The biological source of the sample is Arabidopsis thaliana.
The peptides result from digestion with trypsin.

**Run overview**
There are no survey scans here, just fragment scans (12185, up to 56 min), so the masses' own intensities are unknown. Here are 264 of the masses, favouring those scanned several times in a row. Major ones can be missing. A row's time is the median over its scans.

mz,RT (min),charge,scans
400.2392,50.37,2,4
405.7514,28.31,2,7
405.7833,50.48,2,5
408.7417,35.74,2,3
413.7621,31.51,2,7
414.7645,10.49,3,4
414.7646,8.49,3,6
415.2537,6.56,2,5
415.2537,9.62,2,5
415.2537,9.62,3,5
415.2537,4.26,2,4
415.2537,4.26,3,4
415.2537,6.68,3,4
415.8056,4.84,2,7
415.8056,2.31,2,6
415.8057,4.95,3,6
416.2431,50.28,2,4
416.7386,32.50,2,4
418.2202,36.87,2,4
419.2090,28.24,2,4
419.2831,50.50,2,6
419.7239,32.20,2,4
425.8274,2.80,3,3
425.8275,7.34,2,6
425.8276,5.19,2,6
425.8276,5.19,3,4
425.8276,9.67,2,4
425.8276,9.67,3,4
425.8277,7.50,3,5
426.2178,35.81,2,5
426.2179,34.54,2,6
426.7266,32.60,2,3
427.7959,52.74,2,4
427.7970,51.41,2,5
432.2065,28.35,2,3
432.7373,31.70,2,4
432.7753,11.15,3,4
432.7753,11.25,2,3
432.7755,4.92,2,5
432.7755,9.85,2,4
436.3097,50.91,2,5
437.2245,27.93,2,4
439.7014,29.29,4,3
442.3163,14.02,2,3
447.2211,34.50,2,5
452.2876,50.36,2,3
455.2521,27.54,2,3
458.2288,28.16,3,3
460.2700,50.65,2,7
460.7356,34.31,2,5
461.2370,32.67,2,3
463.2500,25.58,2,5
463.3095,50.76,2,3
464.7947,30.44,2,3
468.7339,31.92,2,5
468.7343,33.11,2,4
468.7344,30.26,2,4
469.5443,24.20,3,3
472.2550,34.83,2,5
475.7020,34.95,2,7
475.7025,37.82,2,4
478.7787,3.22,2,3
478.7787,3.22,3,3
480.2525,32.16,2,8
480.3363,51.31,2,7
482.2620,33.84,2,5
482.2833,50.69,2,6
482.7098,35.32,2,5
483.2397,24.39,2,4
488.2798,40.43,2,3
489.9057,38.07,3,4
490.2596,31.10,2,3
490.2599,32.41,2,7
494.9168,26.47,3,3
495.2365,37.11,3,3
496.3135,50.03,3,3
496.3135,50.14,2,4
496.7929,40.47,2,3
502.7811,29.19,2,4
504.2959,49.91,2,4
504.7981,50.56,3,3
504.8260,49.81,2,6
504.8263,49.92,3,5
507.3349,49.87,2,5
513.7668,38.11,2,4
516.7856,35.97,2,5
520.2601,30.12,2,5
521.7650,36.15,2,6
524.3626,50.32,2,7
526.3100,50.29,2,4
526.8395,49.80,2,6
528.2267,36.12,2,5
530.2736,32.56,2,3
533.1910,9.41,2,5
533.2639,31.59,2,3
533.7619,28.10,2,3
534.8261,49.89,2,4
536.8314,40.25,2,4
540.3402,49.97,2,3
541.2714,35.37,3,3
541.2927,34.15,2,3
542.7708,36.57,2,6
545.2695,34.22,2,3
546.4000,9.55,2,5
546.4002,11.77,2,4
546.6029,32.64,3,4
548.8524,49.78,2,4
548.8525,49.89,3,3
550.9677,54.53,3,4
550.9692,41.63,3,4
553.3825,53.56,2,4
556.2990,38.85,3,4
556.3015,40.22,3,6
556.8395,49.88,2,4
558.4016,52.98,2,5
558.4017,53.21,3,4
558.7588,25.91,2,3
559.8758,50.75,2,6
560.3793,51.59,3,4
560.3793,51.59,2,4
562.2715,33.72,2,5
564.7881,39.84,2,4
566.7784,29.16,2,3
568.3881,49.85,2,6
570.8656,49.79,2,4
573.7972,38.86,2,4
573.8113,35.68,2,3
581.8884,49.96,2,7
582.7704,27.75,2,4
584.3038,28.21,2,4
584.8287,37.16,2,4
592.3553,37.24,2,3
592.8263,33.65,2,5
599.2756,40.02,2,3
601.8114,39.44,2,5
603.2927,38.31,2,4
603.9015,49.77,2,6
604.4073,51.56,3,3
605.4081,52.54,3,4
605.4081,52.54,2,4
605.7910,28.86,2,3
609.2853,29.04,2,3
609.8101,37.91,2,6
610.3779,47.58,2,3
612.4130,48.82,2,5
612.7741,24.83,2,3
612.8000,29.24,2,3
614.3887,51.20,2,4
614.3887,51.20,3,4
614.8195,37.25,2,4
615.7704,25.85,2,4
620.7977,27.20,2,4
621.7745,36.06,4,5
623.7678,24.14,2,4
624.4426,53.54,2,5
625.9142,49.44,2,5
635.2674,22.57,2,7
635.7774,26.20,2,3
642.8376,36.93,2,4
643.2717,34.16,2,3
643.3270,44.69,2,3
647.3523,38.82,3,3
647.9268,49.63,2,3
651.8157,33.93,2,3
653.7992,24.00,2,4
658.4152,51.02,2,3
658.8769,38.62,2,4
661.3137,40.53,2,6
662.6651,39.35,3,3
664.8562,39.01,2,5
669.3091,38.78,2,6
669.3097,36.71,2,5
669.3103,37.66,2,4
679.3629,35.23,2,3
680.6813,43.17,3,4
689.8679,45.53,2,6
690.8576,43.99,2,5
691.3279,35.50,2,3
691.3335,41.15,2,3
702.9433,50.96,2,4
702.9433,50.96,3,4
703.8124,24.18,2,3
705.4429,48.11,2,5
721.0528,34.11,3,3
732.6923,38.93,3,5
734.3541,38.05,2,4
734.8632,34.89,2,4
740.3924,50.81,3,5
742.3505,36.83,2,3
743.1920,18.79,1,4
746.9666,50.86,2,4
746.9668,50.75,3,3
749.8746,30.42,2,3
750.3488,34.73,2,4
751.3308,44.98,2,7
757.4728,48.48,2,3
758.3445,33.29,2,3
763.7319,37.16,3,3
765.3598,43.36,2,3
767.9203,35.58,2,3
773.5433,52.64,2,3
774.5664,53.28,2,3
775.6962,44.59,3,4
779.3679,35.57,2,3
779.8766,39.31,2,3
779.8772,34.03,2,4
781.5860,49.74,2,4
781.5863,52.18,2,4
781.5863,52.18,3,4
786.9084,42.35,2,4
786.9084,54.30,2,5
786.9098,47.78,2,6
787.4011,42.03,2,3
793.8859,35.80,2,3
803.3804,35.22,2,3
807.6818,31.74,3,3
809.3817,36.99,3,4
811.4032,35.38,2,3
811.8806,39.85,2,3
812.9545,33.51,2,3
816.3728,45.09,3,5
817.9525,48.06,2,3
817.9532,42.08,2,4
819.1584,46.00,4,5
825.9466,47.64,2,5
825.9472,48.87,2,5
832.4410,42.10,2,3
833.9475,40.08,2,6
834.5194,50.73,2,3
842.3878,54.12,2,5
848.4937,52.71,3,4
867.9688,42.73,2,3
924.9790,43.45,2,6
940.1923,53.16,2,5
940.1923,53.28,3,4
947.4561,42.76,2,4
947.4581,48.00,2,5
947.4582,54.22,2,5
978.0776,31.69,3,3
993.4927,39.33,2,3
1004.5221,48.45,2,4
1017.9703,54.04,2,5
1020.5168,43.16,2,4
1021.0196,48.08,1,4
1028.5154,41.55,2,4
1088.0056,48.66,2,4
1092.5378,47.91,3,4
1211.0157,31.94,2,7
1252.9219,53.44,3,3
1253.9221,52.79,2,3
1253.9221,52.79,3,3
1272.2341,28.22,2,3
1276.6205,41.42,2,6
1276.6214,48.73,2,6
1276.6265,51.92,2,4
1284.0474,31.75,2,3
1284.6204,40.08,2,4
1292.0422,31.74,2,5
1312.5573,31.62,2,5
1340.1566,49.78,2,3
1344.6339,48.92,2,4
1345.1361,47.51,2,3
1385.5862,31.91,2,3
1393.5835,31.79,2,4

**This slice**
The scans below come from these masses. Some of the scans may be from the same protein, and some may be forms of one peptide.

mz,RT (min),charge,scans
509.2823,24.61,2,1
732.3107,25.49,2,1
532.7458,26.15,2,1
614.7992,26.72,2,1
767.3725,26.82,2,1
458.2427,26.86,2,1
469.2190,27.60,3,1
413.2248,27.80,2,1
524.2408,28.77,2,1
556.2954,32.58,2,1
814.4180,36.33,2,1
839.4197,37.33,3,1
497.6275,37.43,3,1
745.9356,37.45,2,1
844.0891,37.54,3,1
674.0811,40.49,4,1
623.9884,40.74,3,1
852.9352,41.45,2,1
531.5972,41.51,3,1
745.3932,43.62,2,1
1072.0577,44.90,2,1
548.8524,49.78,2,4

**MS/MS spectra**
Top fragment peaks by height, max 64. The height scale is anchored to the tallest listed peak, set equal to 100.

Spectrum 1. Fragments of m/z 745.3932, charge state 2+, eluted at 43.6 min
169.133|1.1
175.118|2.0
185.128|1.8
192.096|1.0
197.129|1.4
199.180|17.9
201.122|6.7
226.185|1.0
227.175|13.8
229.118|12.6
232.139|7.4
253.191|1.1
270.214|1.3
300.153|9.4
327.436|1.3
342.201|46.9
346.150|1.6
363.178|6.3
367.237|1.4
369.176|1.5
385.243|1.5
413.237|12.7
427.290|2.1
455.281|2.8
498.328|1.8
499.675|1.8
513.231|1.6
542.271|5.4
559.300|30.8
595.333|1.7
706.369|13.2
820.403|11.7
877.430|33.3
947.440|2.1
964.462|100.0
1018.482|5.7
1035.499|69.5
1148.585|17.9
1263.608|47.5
Matches: none found

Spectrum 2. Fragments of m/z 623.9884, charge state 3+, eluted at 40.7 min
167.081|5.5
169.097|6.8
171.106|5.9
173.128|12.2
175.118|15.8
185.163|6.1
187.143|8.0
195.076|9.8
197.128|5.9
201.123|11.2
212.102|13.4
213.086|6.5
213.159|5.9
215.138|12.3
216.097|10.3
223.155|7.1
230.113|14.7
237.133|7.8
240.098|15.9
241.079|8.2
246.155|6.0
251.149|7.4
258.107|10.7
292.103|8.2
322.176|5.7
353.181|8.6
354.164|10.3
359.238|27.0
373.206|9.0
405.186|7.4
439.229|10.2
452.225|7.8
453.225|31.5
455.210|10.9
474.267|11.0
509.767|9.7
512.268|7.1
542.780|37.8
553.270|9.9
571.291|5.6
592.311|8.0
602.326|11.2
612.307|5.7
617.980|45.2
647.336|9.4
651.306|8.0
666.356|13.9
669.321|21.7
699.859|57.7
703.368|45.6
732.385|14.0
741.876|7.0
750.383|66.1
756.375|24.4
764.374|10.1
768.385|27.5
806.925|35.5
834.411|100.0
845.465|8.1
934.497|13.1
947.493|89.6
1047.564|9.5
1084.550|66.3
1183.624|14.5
Matches:
1) QELTSQVHLMTQDLAR: 99%
Assigned peaks: y1 175.118; y2 246.155; y3 359.238; y4 474.267; y5 602.326; y6 703.368; y7 834.411; y8 947.493; y9 1084.550; y9++ 542.780; y10 1183.624; y10++ 592.311; y12++ 699.859; y13++ 750.383; y14++ 806.925; b2 258.107; y11-H2O++ 647.336; y13-NH3++ 741.876; b2-H2O 240.098; b2-NH3 241.079; b3-H2O 353.181; b3-NH3 354.164; b4-NH3 455.210; b6-H2O 669.321; b7-H2O 768.385; b8-H2O++ 453.225; b9-H2O++ 509.767; a2 230.113; parent-H2O+++ 617.980; int(LT-CO) 187.143; int(LT-H2O) 197.128; int(LT) 215.138; int(SQ) 216.097; int(HL-CO) 223.155; int(VH) 237.133; int(HL) 251.149; int(SQVH) 452.225

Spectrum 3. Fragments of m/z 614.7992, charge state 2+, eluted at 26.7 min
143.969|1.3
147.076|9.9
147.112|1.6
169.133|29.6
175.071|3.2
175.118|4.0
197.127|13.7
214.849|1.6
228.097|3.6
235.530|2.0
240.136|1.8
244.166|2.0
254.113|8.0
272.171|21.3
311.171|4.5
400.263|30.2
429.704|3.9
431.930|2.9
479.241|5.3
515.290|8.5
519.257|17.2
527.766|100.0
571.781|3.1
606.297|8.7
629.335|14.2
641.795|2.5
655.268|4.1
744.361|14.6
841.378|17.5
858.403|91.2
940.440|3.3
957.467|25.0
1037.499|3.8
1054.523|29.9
Matches:
1) SSPVNDNDKPR: 99%
Assigned peaks: y1 175.118; y2 272.171; y3 400.263; y4 515.290; y5 629.335; y6 744.361; y7 858.403; y7++ 429.704; y8 957.467; y8++ 479.241; y9 1054.523; y9++ 527.766; b2 175.071; y7-NH3 841.378; y8-NH3 940.440; y9-NH3 1037.499; y9-NH3++ 519.257; b3-H2O 254.113; a2 147.076; int(PV-CO) 169.133; int(PV) 197.127; int(PVN) 311.171; int(PVNDND) 655.268

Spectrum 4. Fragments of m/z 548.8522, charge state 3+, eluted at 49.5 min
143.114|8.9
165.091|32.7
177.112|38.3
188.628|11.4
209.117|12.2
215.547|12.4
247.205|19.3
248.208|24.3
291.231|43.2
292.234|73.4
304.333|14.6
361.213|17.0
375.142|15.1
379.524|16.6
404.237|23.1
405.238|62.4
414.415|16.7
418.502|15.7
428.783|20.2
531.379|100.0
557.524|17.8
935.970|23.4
Matches: not identified

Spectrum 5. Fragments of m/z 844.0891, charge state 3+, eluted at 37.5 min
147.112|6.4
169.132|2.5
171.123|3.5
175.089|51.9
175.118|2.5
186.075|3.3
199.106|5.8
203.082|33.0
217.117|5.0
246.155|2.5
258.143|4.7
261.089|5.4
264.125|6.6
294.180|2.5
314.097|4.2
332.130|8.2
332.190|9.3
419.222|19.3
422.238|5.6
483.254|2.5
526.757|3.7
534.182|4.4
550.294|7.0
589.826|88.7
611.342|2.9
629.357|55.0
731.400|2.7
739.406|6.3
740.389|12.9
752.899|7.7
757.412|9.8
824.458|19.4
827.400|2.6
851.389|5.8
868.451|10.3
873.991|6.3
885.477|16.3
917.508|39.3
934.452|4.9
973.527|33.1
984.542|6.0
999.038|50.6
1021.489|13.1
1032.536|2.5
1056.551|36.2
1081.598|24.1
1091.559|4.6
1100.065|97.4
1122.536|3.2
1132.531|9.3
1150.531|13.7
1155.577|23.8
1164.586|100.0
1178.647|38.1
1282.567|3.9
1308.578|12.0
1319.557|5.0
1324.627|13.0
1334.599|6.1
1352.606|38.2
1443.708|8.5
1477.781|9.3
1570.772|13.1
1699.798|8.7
Matches:
1) AMESDYSVR[Methyl]PTTPPVQQPLSGQK: 85%
Assigned peaks: y1 147.112; y3 332.190; y4 419.222; y6 629.357; y7 757.412; y8 885.477; y9 984.542; y10 1081.598; y11 1178.647; y11++ 589.826; y14 1477.781; y14++ 739.406; y15++ 824.458; y16++ 873.991; y17++ 917.508; y18++ 999.038; y19++ 1056.551; y20++ 1100.065; y21++ 1164.586; b2 203.082; b3 332.130; b5 534.182; b12 1352.606; y2-NH3 258.143; y6-H2O 611.342; y7-NH3 740.389; y8-NH3 868.451; y20-NH3++ 1091.559; y21-H2O++ 1155.577; b12-H2O 1334.599; a2 175.089; int(PT) 199.106; int(ME) 261.089; int(PPV) 294.180; int(PPVQ) 422.238; int(PLSGQ) 483.254; int(PPVQQ) 550.294

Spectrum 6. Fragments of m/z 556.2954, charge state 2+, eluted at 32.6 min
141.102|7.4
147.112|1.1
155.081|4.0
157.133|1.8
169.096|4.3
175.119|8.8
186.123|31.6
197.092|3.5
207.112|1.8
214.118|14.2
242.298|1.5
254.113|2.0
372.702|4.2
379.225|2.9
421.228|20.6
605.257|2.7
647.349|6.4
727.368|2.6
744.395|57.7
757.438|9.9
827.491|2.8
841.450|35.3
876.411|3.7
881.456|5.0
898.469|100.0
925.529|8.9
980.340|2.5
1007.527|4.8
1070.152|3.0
Matches:
1) NVGPPSNTGIR: 99%
Assigned peaks: y1 175.119; y6 647.349; y7 744.395; y7++ 372.702; y8 841.450; y8++ 421.228; y9 898.469; b2 214.118; y7-NH3 727.368; b2-NH3 197.092; b3-NH3 254.113; a2 186.123; int(GP) 155.081

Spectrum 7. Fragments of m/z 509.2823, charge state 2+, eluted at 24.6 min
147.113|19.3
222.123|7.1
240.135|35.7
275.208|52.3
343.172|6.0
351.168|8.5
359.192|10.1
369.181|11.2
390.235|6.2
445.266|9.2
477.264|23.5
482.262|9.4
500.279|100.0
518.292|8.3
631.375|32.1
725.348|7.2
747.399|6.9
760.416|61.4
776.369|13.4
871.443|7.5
Matches:
1) EKELQDKK: 99%
Assigned peaks: y1 147.113; y2 275.208; y3 390.235; y4 518.292; y5 631.375; y6 760.416; b4 500.279; b7 871.443; b2-H2O 240.135; b3-H2O 369.181; b4-H2O 482.262; b6-H2O 725.348; a3 359.192

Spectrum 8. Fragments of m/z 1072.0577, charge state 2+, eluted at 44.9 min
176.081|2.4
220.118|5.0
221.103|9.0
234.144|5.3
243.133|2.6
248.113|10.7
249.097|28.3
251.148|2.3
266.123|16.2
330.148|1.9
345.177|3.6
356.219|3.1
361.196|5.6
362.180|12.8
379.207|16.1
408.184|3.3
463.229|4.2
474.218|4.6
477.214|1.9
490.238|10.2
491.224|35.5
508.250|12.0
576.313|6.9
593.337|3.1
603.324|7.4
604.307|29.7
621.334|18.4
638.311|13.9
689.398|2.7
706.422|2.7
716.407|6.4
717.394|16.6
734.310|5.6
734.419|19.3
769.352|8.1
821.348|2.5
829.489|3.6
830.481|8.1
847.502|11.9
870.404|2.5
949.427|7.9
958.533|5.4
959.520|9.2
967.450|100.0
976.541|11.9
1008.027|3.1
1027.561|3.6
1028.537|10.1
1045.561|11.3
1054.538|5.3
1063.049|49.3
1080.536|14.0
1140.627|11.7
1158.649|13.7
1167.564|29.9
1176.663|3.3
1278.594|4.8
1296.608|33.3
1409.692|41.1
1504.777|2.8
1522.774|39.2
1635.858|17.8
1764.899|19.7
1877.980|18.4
Matches:
1) QHLEILLESIPTMFQESK: 99%
Assigned peaks: y2 234.144; y5 638.311; y6 769.352; y7 870.404; y8 967.450; y9 1080.536; y10 1167.564; y11 1296.608; y12 1409.692; y13 1522.774; y14 1635.858; y15 1764.899; y16 1877.980; y17++ 1008.027; b2 266.123; b3 379.207; b4 508.250; b5 621.334; b6 734.419; b7 847.502; b8 976.541; b10 1176.663; y3-H2O 345.177; y4-NH3 474.218; y11-H2O 1278.594; y13-H2O 1504.777; b2-H2O 248.113; b2-NH3 249.097; b3-H2O 361.196; b3-NH3 362.180; b4-H2O 490.238; b4-NH3 491.224; b5-H2O 603.324; b5-NH3 604.307; b6-H2O 716.407; b6-NH3 717.394; b7-H2O 829.489; b7-NH3 830.481; b8-H2O 958.533; b8-NH3 959.520; b9-H2O 1045.561; b10-H2O 1158.649; a5 593.337; a6 706.422; parent-H2O++ 1063.049; int(LE) 243.133; int(HL) 251.148; int(PTM) 330.148; int(LEI) 356.219; int(PTMF) 477.214; int(PTMFQE) 734.310

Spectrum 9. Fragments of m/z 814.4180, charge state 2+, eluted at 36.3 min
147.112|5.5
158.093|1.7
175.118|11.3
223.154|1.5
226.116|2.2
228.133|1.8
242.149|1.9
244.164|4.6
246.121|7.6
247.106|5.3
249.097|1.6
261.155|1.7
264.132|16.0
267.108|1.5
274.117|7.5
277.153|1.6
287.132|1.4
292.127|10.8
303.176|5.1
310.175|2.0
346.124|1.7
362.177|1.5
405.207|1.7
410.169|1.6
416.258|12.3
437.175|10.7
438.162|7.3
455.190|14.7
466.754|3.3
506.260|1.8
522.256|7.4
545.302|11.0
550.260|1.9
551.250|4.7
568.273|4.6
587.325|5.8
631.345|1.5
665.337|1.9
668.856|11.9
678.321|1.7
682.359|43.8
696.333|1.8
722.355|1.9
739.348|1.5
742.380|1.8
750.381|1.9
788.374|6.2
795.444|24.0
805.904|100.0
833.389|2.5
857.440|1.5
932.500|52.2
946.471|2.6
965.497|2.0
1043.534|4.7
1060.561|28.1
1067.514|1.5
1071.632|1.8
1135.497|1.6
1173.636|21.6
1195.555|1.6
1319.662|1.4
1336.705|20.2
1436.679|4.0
Matches:
1) QYYLQHIHELQR: 99%
Assigned peaks: y1 175.118; y2 303.176; y3 416.258; y4 545.302; y5 682.359; y6 795.444; y7 932.500; y7++ 466.754; y8 1060.561; y9 1173.636; y9++ 587.325; y10 1336.705; y10++ 668.856; y11++ 750.381; b2 292.127; b3 455.190; b4 568.273; b5 696.333; b6 833.389; b7 946.471; y1-NH3 158.093; y5-NH3 665.337; y8-NH3 1043.534; b2-H2O 274.117; b3-H2O 437.175; b3-NH3 438.162; b4-H2O 550.260; b4-NH3 551.250; b5-H2O 678.321; b9-NH3 1195.555; b11-NH3 1436.679; a2 264.132; parent-NH3++ 805.904; int(LQ) 242.149; int(HE-H2O) 249.097; int(HE) 267.108; int(YL) 277.153; int(YLQ) 405.207

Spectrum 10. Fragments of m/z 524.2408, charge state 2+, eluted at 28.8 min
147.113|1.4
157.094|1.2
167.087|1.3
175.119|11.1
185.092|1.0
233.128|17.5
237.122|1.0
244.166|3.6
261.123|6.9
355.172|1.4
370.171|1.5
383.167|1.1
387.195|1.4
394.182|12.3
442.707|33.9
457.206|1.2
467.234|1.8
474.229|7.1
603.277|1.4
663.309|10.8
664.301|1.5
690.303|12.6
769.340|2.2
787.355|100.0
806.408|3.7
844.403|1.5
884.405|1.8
Matches:
1) YPPSESPDR: 99%
Assigned peaks: y1 175.119; y3 387.195; y4 474.229; y5 603.277; y6 690.303; y7 787.355; y7++ 394.182; y8 884.405; y8++ 442.707; b2 261.123; y3-NH3 370.171; y4-NH3 457.206; y7-H2O 769.340; a2 233.128; int(PS) 185.092

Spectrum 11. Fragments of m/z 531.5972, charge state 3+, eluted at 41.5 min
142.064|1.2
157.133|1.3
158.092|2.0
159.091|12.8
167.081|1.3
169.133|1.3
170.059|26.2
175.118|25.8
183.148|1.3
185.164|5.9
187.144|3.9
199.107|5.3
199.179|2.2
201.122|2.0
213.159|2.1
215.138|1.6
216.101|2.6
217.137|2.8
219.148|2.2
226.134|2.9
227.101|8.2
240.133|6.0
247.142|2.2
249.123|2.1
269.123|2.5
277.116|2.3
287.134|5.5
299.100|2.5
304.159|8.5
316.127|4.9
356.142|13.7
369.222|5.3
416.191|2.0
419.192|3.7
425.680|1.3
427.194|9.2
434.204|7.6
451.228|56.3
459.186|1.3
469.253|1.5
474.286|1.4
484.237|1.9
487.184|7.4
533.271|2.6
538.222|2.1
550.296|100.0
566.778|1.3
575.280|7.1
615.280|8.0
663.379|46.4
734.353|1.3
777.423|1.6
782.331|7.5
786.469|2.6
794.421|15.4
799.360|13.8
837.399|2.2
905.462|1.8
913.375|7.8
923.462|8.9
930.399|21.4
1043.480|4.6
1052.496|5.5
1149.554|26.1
Matches:
1) WEKPEEMIVFER: 99%
Assigned peaks: y1 175.118; y2 304.159; y3 451.228; y4 550.296; y5 663.379; y6 794.421; y7 923.462; y8 1052.496; y9 1149.554; y9++ 575.280; b2 316.127; b6 799.360; b7 930.399; b8 1043.480; y1-NH3 158.092; y2-NH3 287.134; y3-NH3 434.204; y4-NH3 533.271; b3-NH3 427.194; b6-NH3 782.331; b7-NH3 913.375; int(IV-CO) 185.164; int(PE-CO) 199.107; int(IV) 213.159; int(VF-CO) 219.148; int(PE) 227.101; int(VF) 247.142; int(FE-CO) 249.123; int(FE) 277.116; int(PEE) 356.142; int(EKPE) 484.237; int(PEEM) 487.184; W immonium 159.091

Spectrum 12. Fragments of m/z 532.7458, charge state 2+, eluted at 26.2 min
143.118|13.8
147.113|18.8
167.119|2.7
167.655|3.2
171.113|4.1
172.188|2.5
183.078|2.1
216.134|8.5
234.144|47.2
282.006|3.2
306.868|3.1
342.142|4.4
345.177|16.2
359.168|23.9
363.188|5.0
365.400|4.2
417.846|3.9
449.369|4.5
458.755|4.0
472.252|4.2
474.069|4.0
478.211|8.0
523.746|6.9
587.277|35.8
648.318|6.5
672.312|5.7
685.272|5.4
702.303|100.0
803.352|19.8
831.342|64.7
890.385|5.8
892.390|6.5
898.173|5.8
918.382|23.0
Matches:
1) RSDLDDESK: 99%
Assigned peaks: y1 147.113; y2 234.144; y3 363.188; y4 478.211; b3 359.168; b4 472.252; b5 587.277; b6 702.303; b7 831.342; b8 918.382; y2-H2O 216.134; y3-H2O 345.177; b3-NH3 342.142; b6-NH3 685.272; a7 803.352; a8 890.385; parent-H2O++ 523.746

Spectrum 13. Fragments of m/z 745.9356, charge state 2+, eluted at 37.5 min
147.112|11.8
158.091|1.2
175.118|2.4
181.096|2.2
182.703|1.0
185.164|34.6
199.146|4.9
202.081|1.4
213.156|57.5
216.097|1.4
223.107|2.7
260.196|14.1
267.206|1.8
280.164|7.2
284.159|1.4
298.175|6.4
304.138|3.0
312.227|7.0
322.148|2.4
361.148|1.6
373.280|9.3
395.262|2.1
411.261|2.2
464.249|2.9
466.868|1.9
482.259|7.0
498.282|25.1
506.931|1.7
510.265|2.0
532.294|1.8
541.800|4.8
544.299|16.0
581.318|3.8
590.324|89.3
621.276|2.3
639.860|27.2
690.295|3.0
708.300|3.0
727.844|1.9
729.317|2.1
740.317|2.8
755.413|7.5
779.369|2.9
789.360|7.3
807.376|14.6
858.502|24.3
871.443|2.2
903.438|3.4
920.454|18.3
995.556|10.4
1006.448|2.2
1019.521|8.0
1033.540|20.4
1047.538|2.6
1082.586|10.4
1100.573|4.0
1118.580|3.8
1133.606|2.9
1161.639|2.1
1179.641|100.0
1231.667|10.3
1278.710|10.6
Matches:
1) LVVPSHGQNSVLLK: 99%
Assigned peaks: y1 147.112; y2 260.196; y3 373.280; y8 858.502; y9 995.556; y9++ 498.282; y10 1082.586; y10++ 541.800; y11 1179.641; y11++ 590.324; y12 1278.710; y12++ 639.860; b2 213.156; b3 312.227; b10 1019.521; b10++ 510.265; b11 1118.580; b12 1231.667; y11-H2O 1161.639; y11-H2O++ 581.318; b11-H2O 1100.573; a2 185.164; int(NS) 202.081; int(VPS) 284.159; int(PSH-H2O) 304.138; int(PSH) 322.148

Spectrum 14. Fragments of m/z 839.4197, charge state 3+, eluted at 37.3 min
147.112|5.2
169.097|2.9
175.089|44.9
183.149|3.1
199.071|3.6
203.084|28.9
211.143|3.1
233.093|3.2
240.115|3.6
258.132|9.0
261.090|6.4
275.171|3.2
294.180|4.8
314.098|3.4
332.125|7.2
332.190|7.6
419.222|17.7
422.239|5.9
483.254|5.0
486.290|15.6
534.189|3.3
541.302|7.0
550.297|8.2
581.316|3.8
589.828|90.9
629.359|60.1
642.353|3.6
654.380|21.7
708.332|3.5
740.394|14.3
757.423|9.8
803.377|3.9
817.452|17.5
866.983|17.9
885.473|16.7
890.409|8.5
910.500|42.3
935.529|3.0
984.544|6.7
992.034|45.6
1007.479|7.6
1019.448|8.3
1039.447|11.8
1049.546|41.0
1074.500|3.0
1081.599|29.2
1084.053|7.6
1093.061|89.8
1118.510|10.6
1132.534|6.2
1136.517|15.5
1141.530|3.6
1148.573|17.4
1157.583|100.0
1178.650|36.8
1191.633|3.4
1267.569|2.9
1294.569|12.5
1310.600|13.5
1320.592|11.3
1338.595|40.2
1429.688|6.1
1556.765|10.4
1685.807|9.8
Compared with scan 5, the neutral mass is about 14.01 Da lighter. The peaks in common include that scan's y4, y6, y7, y8, y9, y10, y11 and y11++. Shifted by that mass, divided by the ion's charge: that scan's b12 to 1338.595, y15++ to 817.452, y16++ to 866.983, y17++ to 910.500, y18++ to 992.034.
Matches:
1) AMESDYSVRPTTPPVQQPLSGQK: 99%
Assigned peaks: y1 147.112; y2 275.171; y3 332.190; y4 419.222; y6 629.359; y7 757.423; y8 885.473; y9 984.544; y10 1081.599; y10++ 541.302; y11 1178.650; y11++ 589.828; y15++ 817.452; y16++ 866.983; y17++ 910.500; y18++ 992.034; y19++ 1049.546; y20++ 1093.061; y21++ 1157.583; b2 203.084; b3 332.125; b5 534.189; b9 1039.447; b12 1338.595; y7-NH3 740.394; y11-NH3++ 581.316; y20-H2O++ 1084.053; y21-H2O++ 1148.573; b12-H2O 1320.592; a2 175.089; a12 1310.600; int(PL-CO) 183.149; int(PL) 211.143; int(ME-CO) 233.093; int(ME) 261.090; int(PPV) 294.180; int(PPVQ) 422.239; int(PLSGQ) 483.254; int(PPVQQ) 550.297

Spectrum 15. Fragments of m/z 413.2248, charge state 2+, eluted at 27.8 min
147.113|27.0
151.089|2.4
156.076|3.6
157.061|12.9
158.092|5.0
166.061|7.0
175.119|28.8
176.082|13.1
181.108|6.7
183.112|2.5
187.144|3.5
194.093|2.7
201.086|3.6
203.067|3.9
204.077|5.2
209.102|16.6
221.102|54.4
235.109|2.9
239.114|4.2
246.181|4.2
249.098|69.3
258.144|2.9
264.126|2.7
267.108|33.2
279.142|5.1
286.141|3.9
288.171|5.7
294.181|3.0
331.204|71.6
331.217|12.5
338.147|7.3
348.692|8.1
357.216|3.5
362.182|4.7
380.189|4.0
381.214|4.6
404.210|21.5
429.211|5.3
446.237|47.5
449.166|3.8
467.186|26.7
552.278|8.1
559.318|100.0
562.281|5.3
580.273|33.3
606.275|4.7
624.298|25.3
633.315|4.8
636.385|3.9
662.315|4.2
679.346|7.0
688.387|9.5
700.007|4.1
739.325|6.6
Matches:
1) HAEELVK: 98%
Assigned peaks: y1 147.113; y2 246.181; y6 688.387; b2 209.102; b3 338.147; b4 467.186; b5 580.273; b6 679.346; a2 181.108; a5 552.278

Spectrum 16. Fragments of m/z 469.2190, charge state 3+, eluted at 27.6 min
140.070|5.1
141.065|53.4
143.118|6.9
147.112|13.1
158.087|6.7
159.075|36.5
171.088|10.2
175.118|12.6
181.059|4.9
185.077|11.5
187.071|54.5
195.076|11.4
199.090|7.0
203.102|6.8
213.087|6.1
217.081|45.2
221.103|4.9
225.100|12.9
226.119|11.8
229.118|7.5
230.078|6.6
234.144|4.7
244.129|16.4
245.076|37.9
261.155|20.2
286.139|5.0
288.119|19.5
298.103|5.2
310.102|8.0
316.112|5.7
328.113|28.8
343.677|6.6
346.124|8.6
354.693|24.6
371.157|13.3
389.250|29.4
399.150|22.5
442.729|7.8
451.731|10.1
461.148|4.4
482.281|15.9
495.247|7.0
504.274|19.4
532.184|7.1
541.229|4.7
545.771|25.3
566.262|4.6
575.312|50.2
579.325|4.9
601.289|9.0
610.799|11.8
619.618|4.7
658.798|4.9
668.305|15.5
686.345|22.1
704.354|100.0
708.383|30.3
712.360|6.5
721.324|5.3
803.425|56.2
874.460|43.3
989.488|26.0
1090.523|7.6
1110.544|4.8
Matches:
1) ADETDAVEADKNK: 99%
Assigned peaks: y1 147.112; y2 261.155; y3 389.250; y4 504.274; y5 575.312; y6 704.354; y7 803.425; y8 874.460; y9 989.488; y9++ 495.247; y10 1090.523; y10++ 545.771; b2 187.071; b3 316.112; b5 532.184; y2-NH3 244.129; y6-H2O 686.345; y6-H2O++ 343.677; y11-H2O++ 601.289; y12-H2O++ 658.798; b3-H2O 298.103; b4-H2O 399.150; a2 159.075; a3 288.119; int(TD) 217.081; int(VE) 229.118; int(DE) 245.076; int(DAV) 286.139; int(DET-H2O) 328.113; int(DET) 346.124; int(DETD) 461.148

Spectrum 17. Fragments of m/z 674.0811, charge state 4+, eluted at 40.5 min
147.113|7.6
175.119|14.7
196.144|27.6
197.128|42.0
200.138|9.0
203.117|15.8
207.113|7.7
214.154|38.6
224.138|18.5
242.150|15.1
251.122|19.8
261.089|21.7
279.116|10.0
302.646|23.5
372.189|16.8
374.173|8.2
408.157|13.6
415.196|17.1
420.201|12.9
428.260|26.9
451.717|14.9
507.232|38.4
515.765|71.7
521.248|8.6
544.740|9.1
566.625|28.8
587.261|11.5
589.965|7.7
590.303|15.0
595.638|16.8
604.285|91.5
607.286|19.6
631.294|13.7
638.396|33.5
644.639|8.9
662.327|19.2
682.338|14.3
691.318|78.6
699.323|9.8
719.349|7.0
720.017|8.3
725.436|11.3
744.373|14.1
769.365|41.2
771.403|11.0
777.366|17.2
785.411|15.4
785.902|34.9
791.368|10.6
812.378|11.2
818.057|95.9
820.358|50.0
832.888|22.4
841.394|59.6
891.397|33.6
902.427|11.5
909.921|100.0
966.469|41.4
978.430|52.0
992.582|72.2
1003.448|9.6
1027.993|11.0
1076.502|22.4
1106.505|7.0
Matches:
1) QLFMELLHQRPGHQSAESPSMNR: 99%
Assigned peaks: y1 175.119; y3 420.201; y4 507.232; y5 604.285; y5++ 302.646; y6 691.318; y7 820.358; y8 891.397; y9 978.430; y13++ 699.323; y14++ 777.366; y15++ 841.394; y16++ 909.921; y17++ 966.469; y17+++ 644.639; y18+++ 682.338; y21+++ 818.057; b2 242.150; y5-NH3 587.261; y10-H2O++ 544.740; y15-NH3++ 832.888; b2-H2O 224.138; b3-NH3 372.189; b5-H2O 631.294; b6-H2O 744.373; b13-H2O++ 785.411; b13-NH3++ 785.902; a2 214.154; int(FM-CO) 251.122; int(ME) 261.089; int(FM) 279.116; int(MEL) 374.173; int(FME) 408.157

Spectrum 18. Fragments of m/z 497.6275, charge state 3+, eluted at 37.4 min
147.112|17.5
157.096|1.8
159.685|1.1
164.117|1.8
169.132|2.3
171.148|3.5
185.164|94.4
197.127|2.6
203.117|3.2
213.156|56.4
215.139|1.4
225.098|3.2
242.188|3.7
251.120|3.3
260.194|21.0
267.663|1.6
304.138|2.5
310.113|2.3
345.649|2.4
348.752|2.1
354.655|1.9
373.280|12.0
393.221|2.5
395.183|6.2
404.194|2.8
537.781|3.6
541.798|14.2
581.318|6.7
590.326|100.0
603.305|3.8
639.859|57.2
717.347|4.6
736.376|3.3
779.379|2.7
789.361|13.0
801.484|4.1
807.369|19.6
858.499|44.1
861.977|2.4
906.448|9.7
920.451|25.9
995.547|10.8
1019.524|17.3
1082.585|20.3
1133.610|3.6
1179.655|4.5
Same neutral mass as scan 13, in a different charge state and at about the same time. Shared peaks include that scan's y2, y3, y8, y10, y10++, y11, y11++ and y12++.
Matches:
1) LVVPSHGQNSVLLK: 99%
Assigned peaks: y1 147.112; y2 260.194; y3 373.280; y7 801.484; y8 858.499; y10 1082.585; y10++ 541.798; y11 1179.655; y11++ 590.326; y12++ 639.859; b2 213.156; b10 1019.524; y11-H2O++ 581.318; a2 185.164; int(VP-CO) 169.132; int(VP) 197.127; int(SH) 225.098

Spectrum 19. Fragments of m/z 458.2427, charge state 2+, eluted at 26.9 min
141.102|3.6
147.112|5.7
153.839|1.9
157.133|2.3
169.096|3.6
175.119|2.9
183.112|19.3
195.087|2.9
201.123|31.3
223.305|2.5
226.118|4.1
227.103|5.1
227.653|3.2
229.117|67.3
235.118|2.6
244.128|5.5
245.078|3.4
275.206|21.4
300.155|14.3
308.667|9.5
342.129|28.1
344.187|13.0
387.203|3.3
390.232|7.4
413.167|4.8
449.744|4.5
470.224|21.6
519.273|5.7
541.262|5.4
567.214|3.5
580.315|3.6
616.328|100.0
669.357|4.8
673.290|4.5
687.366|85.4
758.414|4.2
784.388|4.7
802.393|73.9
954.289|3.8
Matches:
1) LDAPEDKK: 99%
Assigned peaks: y1 147.112; y2 275.206; y3 390.232; y4 519.273; y5 616.328; y5++ 308.667; y6 687.366; y6++ 344.187; y7 802.393; b2 229.117; b3 300.155; y6-H2O 669.357; y7-H2O 784.388; a2 201.123; int(AP-CO) 141.102; int(AP) 169.096; int(PE) 227.103; int(DK) 244.128; int(ED) 245.078; int(PED) 342.129; int(DAPE) 413.167; int(PEDK) 470.224

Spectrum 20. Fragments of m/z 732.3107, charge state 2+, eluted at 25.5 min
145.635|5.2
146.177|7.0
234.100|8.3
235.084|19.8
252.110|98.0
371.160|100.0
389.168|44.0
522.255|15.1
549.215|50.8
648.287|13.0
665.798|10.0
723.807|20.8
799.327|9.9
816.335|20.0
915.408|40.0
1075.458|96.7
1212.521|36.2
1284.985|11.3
Matches:
1) HNHPSNEVKGDDD: 99%
Assigned peaks: y5 549.215; y6 648.287; y10 1075.458; y11 1212.521; b2 252.110; b3 389.168; b7 816.335; b8 915.408; b9++ 522.255; b12++ 665.798; b2-H2O 234.100; b2-NH3 235.084; b3-H2O 371.160; parent-NH3++ 723.807

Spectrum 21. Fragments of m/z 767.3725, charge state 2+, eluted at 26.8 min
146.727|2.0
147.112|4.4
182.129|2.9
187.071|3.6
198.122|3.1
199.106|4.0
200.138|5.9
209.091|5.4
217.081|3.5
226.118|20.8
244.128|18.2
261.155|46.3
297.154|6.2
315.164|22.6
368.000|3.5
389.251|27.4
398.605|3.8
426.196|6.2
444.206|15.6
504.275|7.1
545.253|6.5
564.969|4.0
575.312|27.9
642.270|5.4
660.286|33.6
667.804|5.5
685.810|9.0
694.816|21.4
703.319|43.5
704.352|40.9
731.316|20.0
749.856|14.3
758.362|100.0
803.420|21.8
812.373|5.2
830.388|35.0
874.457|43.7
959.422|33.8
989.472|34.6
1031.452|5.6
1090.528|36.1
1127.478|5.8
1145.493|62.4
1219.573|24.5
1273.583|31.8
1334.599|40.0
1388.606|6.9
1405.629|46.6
Compared with scan 16, this peptide measures about 128.10 Da heavier. The peaks in common include scan 16's y3, y4, y5, y6, y7, y8, y9 and y10. Shifted by that mass: scan 16's b2 to 315.164 (b3 here), b3 to 444.206 (b4 here), b5 to 660.286 (b6 here).
Matches:
1) KADETDAVEADKNK: 99%
Assigned peaks: y1 147.112; y2 261.155; y3 389.251; y4 504.275; y5 575.312; y6 704.352; y7 803.420; y8 874.457; y9 989.472; y10 1090.528; y11 1219.573; y12 1334.599; y12++ 667.804; y13 1405.629; y13++ 703.319; b2 200.138; b3 315.164; b4 444.206; b5 545.253; b6 660.286; b7 731.316; b8 830.388; b9 959.422; b11 1145.493; b12 1273.583; y2-NH3 244.128; y13-NH3 1388.606; y13-NH3++ 694.816; b2-H2O 182.129; b3-H2O 297.154; b4-H2O 426.196; b6-H2O 642.270; b8-H2O 812.373; b11-H2O 1127.478; b13-NH3++ 685.810; parent-H2O++ 758.362; int(AD) 187.071; int(TD) 217.081

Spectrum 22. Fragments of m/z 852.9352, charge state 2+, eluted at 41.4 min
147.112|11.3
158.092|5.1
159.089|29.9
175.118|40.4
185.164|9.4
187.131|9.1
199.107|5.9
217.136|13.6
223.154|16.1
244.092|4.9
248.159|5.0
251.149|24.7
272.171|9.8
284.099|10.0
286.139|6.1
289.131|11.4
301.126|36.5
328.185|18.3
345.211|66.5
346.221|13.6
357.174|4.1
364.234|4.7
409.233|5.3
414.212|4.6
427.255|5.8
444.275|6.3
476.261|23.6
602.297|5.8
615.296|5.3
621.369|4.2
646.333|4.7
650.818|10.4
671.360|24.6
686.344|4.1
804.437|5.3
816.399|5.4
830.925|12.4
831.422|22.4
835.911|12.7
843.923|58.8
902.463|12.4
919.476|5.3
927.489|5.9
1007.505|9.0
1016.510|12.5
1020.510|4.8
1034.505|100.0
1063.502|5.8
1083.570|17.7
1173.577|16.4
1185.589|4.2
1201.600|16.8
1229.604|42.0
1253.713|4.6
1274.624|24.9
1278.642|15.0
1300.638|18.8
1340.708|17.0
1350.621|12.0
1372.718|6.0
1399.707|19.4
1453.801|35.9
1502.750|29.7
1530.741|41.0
Matches:
1) WNITRPQGFEAVMR: 99%
Assigned peaks: y1 175.118; y4 476.261; y9 1034.505; y11++ 646.333; b2 301.126; b3 414.212; b5 671.360; b10 1229.604; b10++ 615.296; b11 1300.638; b11++ 650.818; b12 1399.707; b13 1530.741; y1-NH3 158.092; y2-NH3 289.131; y10-NH3 1173.577; y11-NH3 1274.624; b2-NH3 284.099; a10 1201.600; a13 1502.750; parent-H2O++ 843.923; W immonium 159.089

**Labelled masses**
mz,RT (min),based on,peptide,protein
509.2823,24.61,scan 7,EKELQDKK,At2g45860 (O80833)
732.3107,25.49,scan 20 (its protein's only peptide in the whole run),HNHPSNEVKGDDD,LIG1 (rests on one peptide)
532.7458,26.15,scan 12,RSDLDDESK,CBF1-interacting co-repressor CIR N-terminal domain-containing protein (A0A654F1U4)
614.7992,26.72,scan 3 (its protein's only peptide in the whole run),SSPVNDNDKPR,PNP2 (rests on one peptide)
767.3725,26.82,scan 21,KADETDAVEADKNK,CBF1-interacting co-repressor CIR N-terminal domain-containing protein (A0A654F1U4)
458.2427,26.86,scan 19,LDAPEDKK,GYF domain-containing protein (F4I983)
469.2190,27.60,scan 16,ADETDAVEADKNK,CBF1-interacting co-repressor CIR N-terminal domain-containing protein (A0A654F1U4)
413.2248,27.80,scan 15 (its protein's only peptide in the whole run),HAEELVK,DNA-directed RNA polymerases I and III subunit RPAC1 (A0A7G2E410) (rests on one peptide)
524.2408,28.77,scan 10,YPPSESPDR,Flowering time control protein FCA (A0A5S9XUY3)
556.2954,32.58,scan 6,NVGPPSNTGIR,Flowering time control protein FCA (A0A5S9XUY3)
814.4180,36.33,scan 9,QYYLQHIHELQR,RPT6A
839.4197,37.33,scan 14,AMESDYSVRPTTPPVQQPLSGQK,Flowering time control protein FCA (A0A5S9XUY3)
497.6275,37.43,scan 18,LVVPSHGQNSVLLK,GYF domain-containing protein (F4I983)
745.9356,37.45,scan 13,LVVPSHGQNSVLLK,GYF domain-containing protein (F4I983)
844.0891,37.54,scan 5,AMESDYSVR[Methyl]PTTPPVQQPLSGQK,Flowering time control protein FCA (A0A5S9XUY3)
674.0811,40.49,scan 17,QLFMELLHQRPGHQSAESPSMNR,GYF domain-containing protein (F4I983)
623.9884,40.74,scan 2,QELTSQVHLMTQDLAR,FLXL1
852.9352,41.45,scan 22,WNITRPQGFEAVMR,SEC24B (or a close relative)
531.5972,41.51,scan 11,WEKPEEMIVFER,Flowering time control protein FCA (A0A5S9XUY3)
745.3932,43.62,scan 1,not assigned,-
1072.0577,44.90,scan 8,QHLEILLESIPTMFQESK,SEC24B
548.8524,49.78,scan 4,not assigned,-

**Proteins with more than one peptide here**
- Scans 5, 6, 10, 11 and 14: 4 peptides of Flowering time control protein FCA (C24_LOCUS18204, A0A5S9XUY3). These scans cover residues 186-194, 201-223, 471-481 and 745-756 of its 873 residues.
- Scans 8 and 22: 2 peptides of Protein transport protein SEC24 B (SEC24B, Q9M291). These scans cover residues 597-614 and 743-756 of its 1096 residues. 1 of the peptides could also come from a close relative.
- Scans 12, 16 and 21: 3 peptides of CBF1-interacting co-repressor CIR N-terminal domain-containing protein (AN1_LOCUS10939, A0A654F1U4). These scans cover residues 296-304 and 430-443 of its 493 residues.
- Scans 13, 17, 18 and 19: 3 peptides of GYF domain-containing protein (At1g24300, F4I983). These scans cover residues 70-77, 1176-1198 and 1363-1376 of its 1495 residues.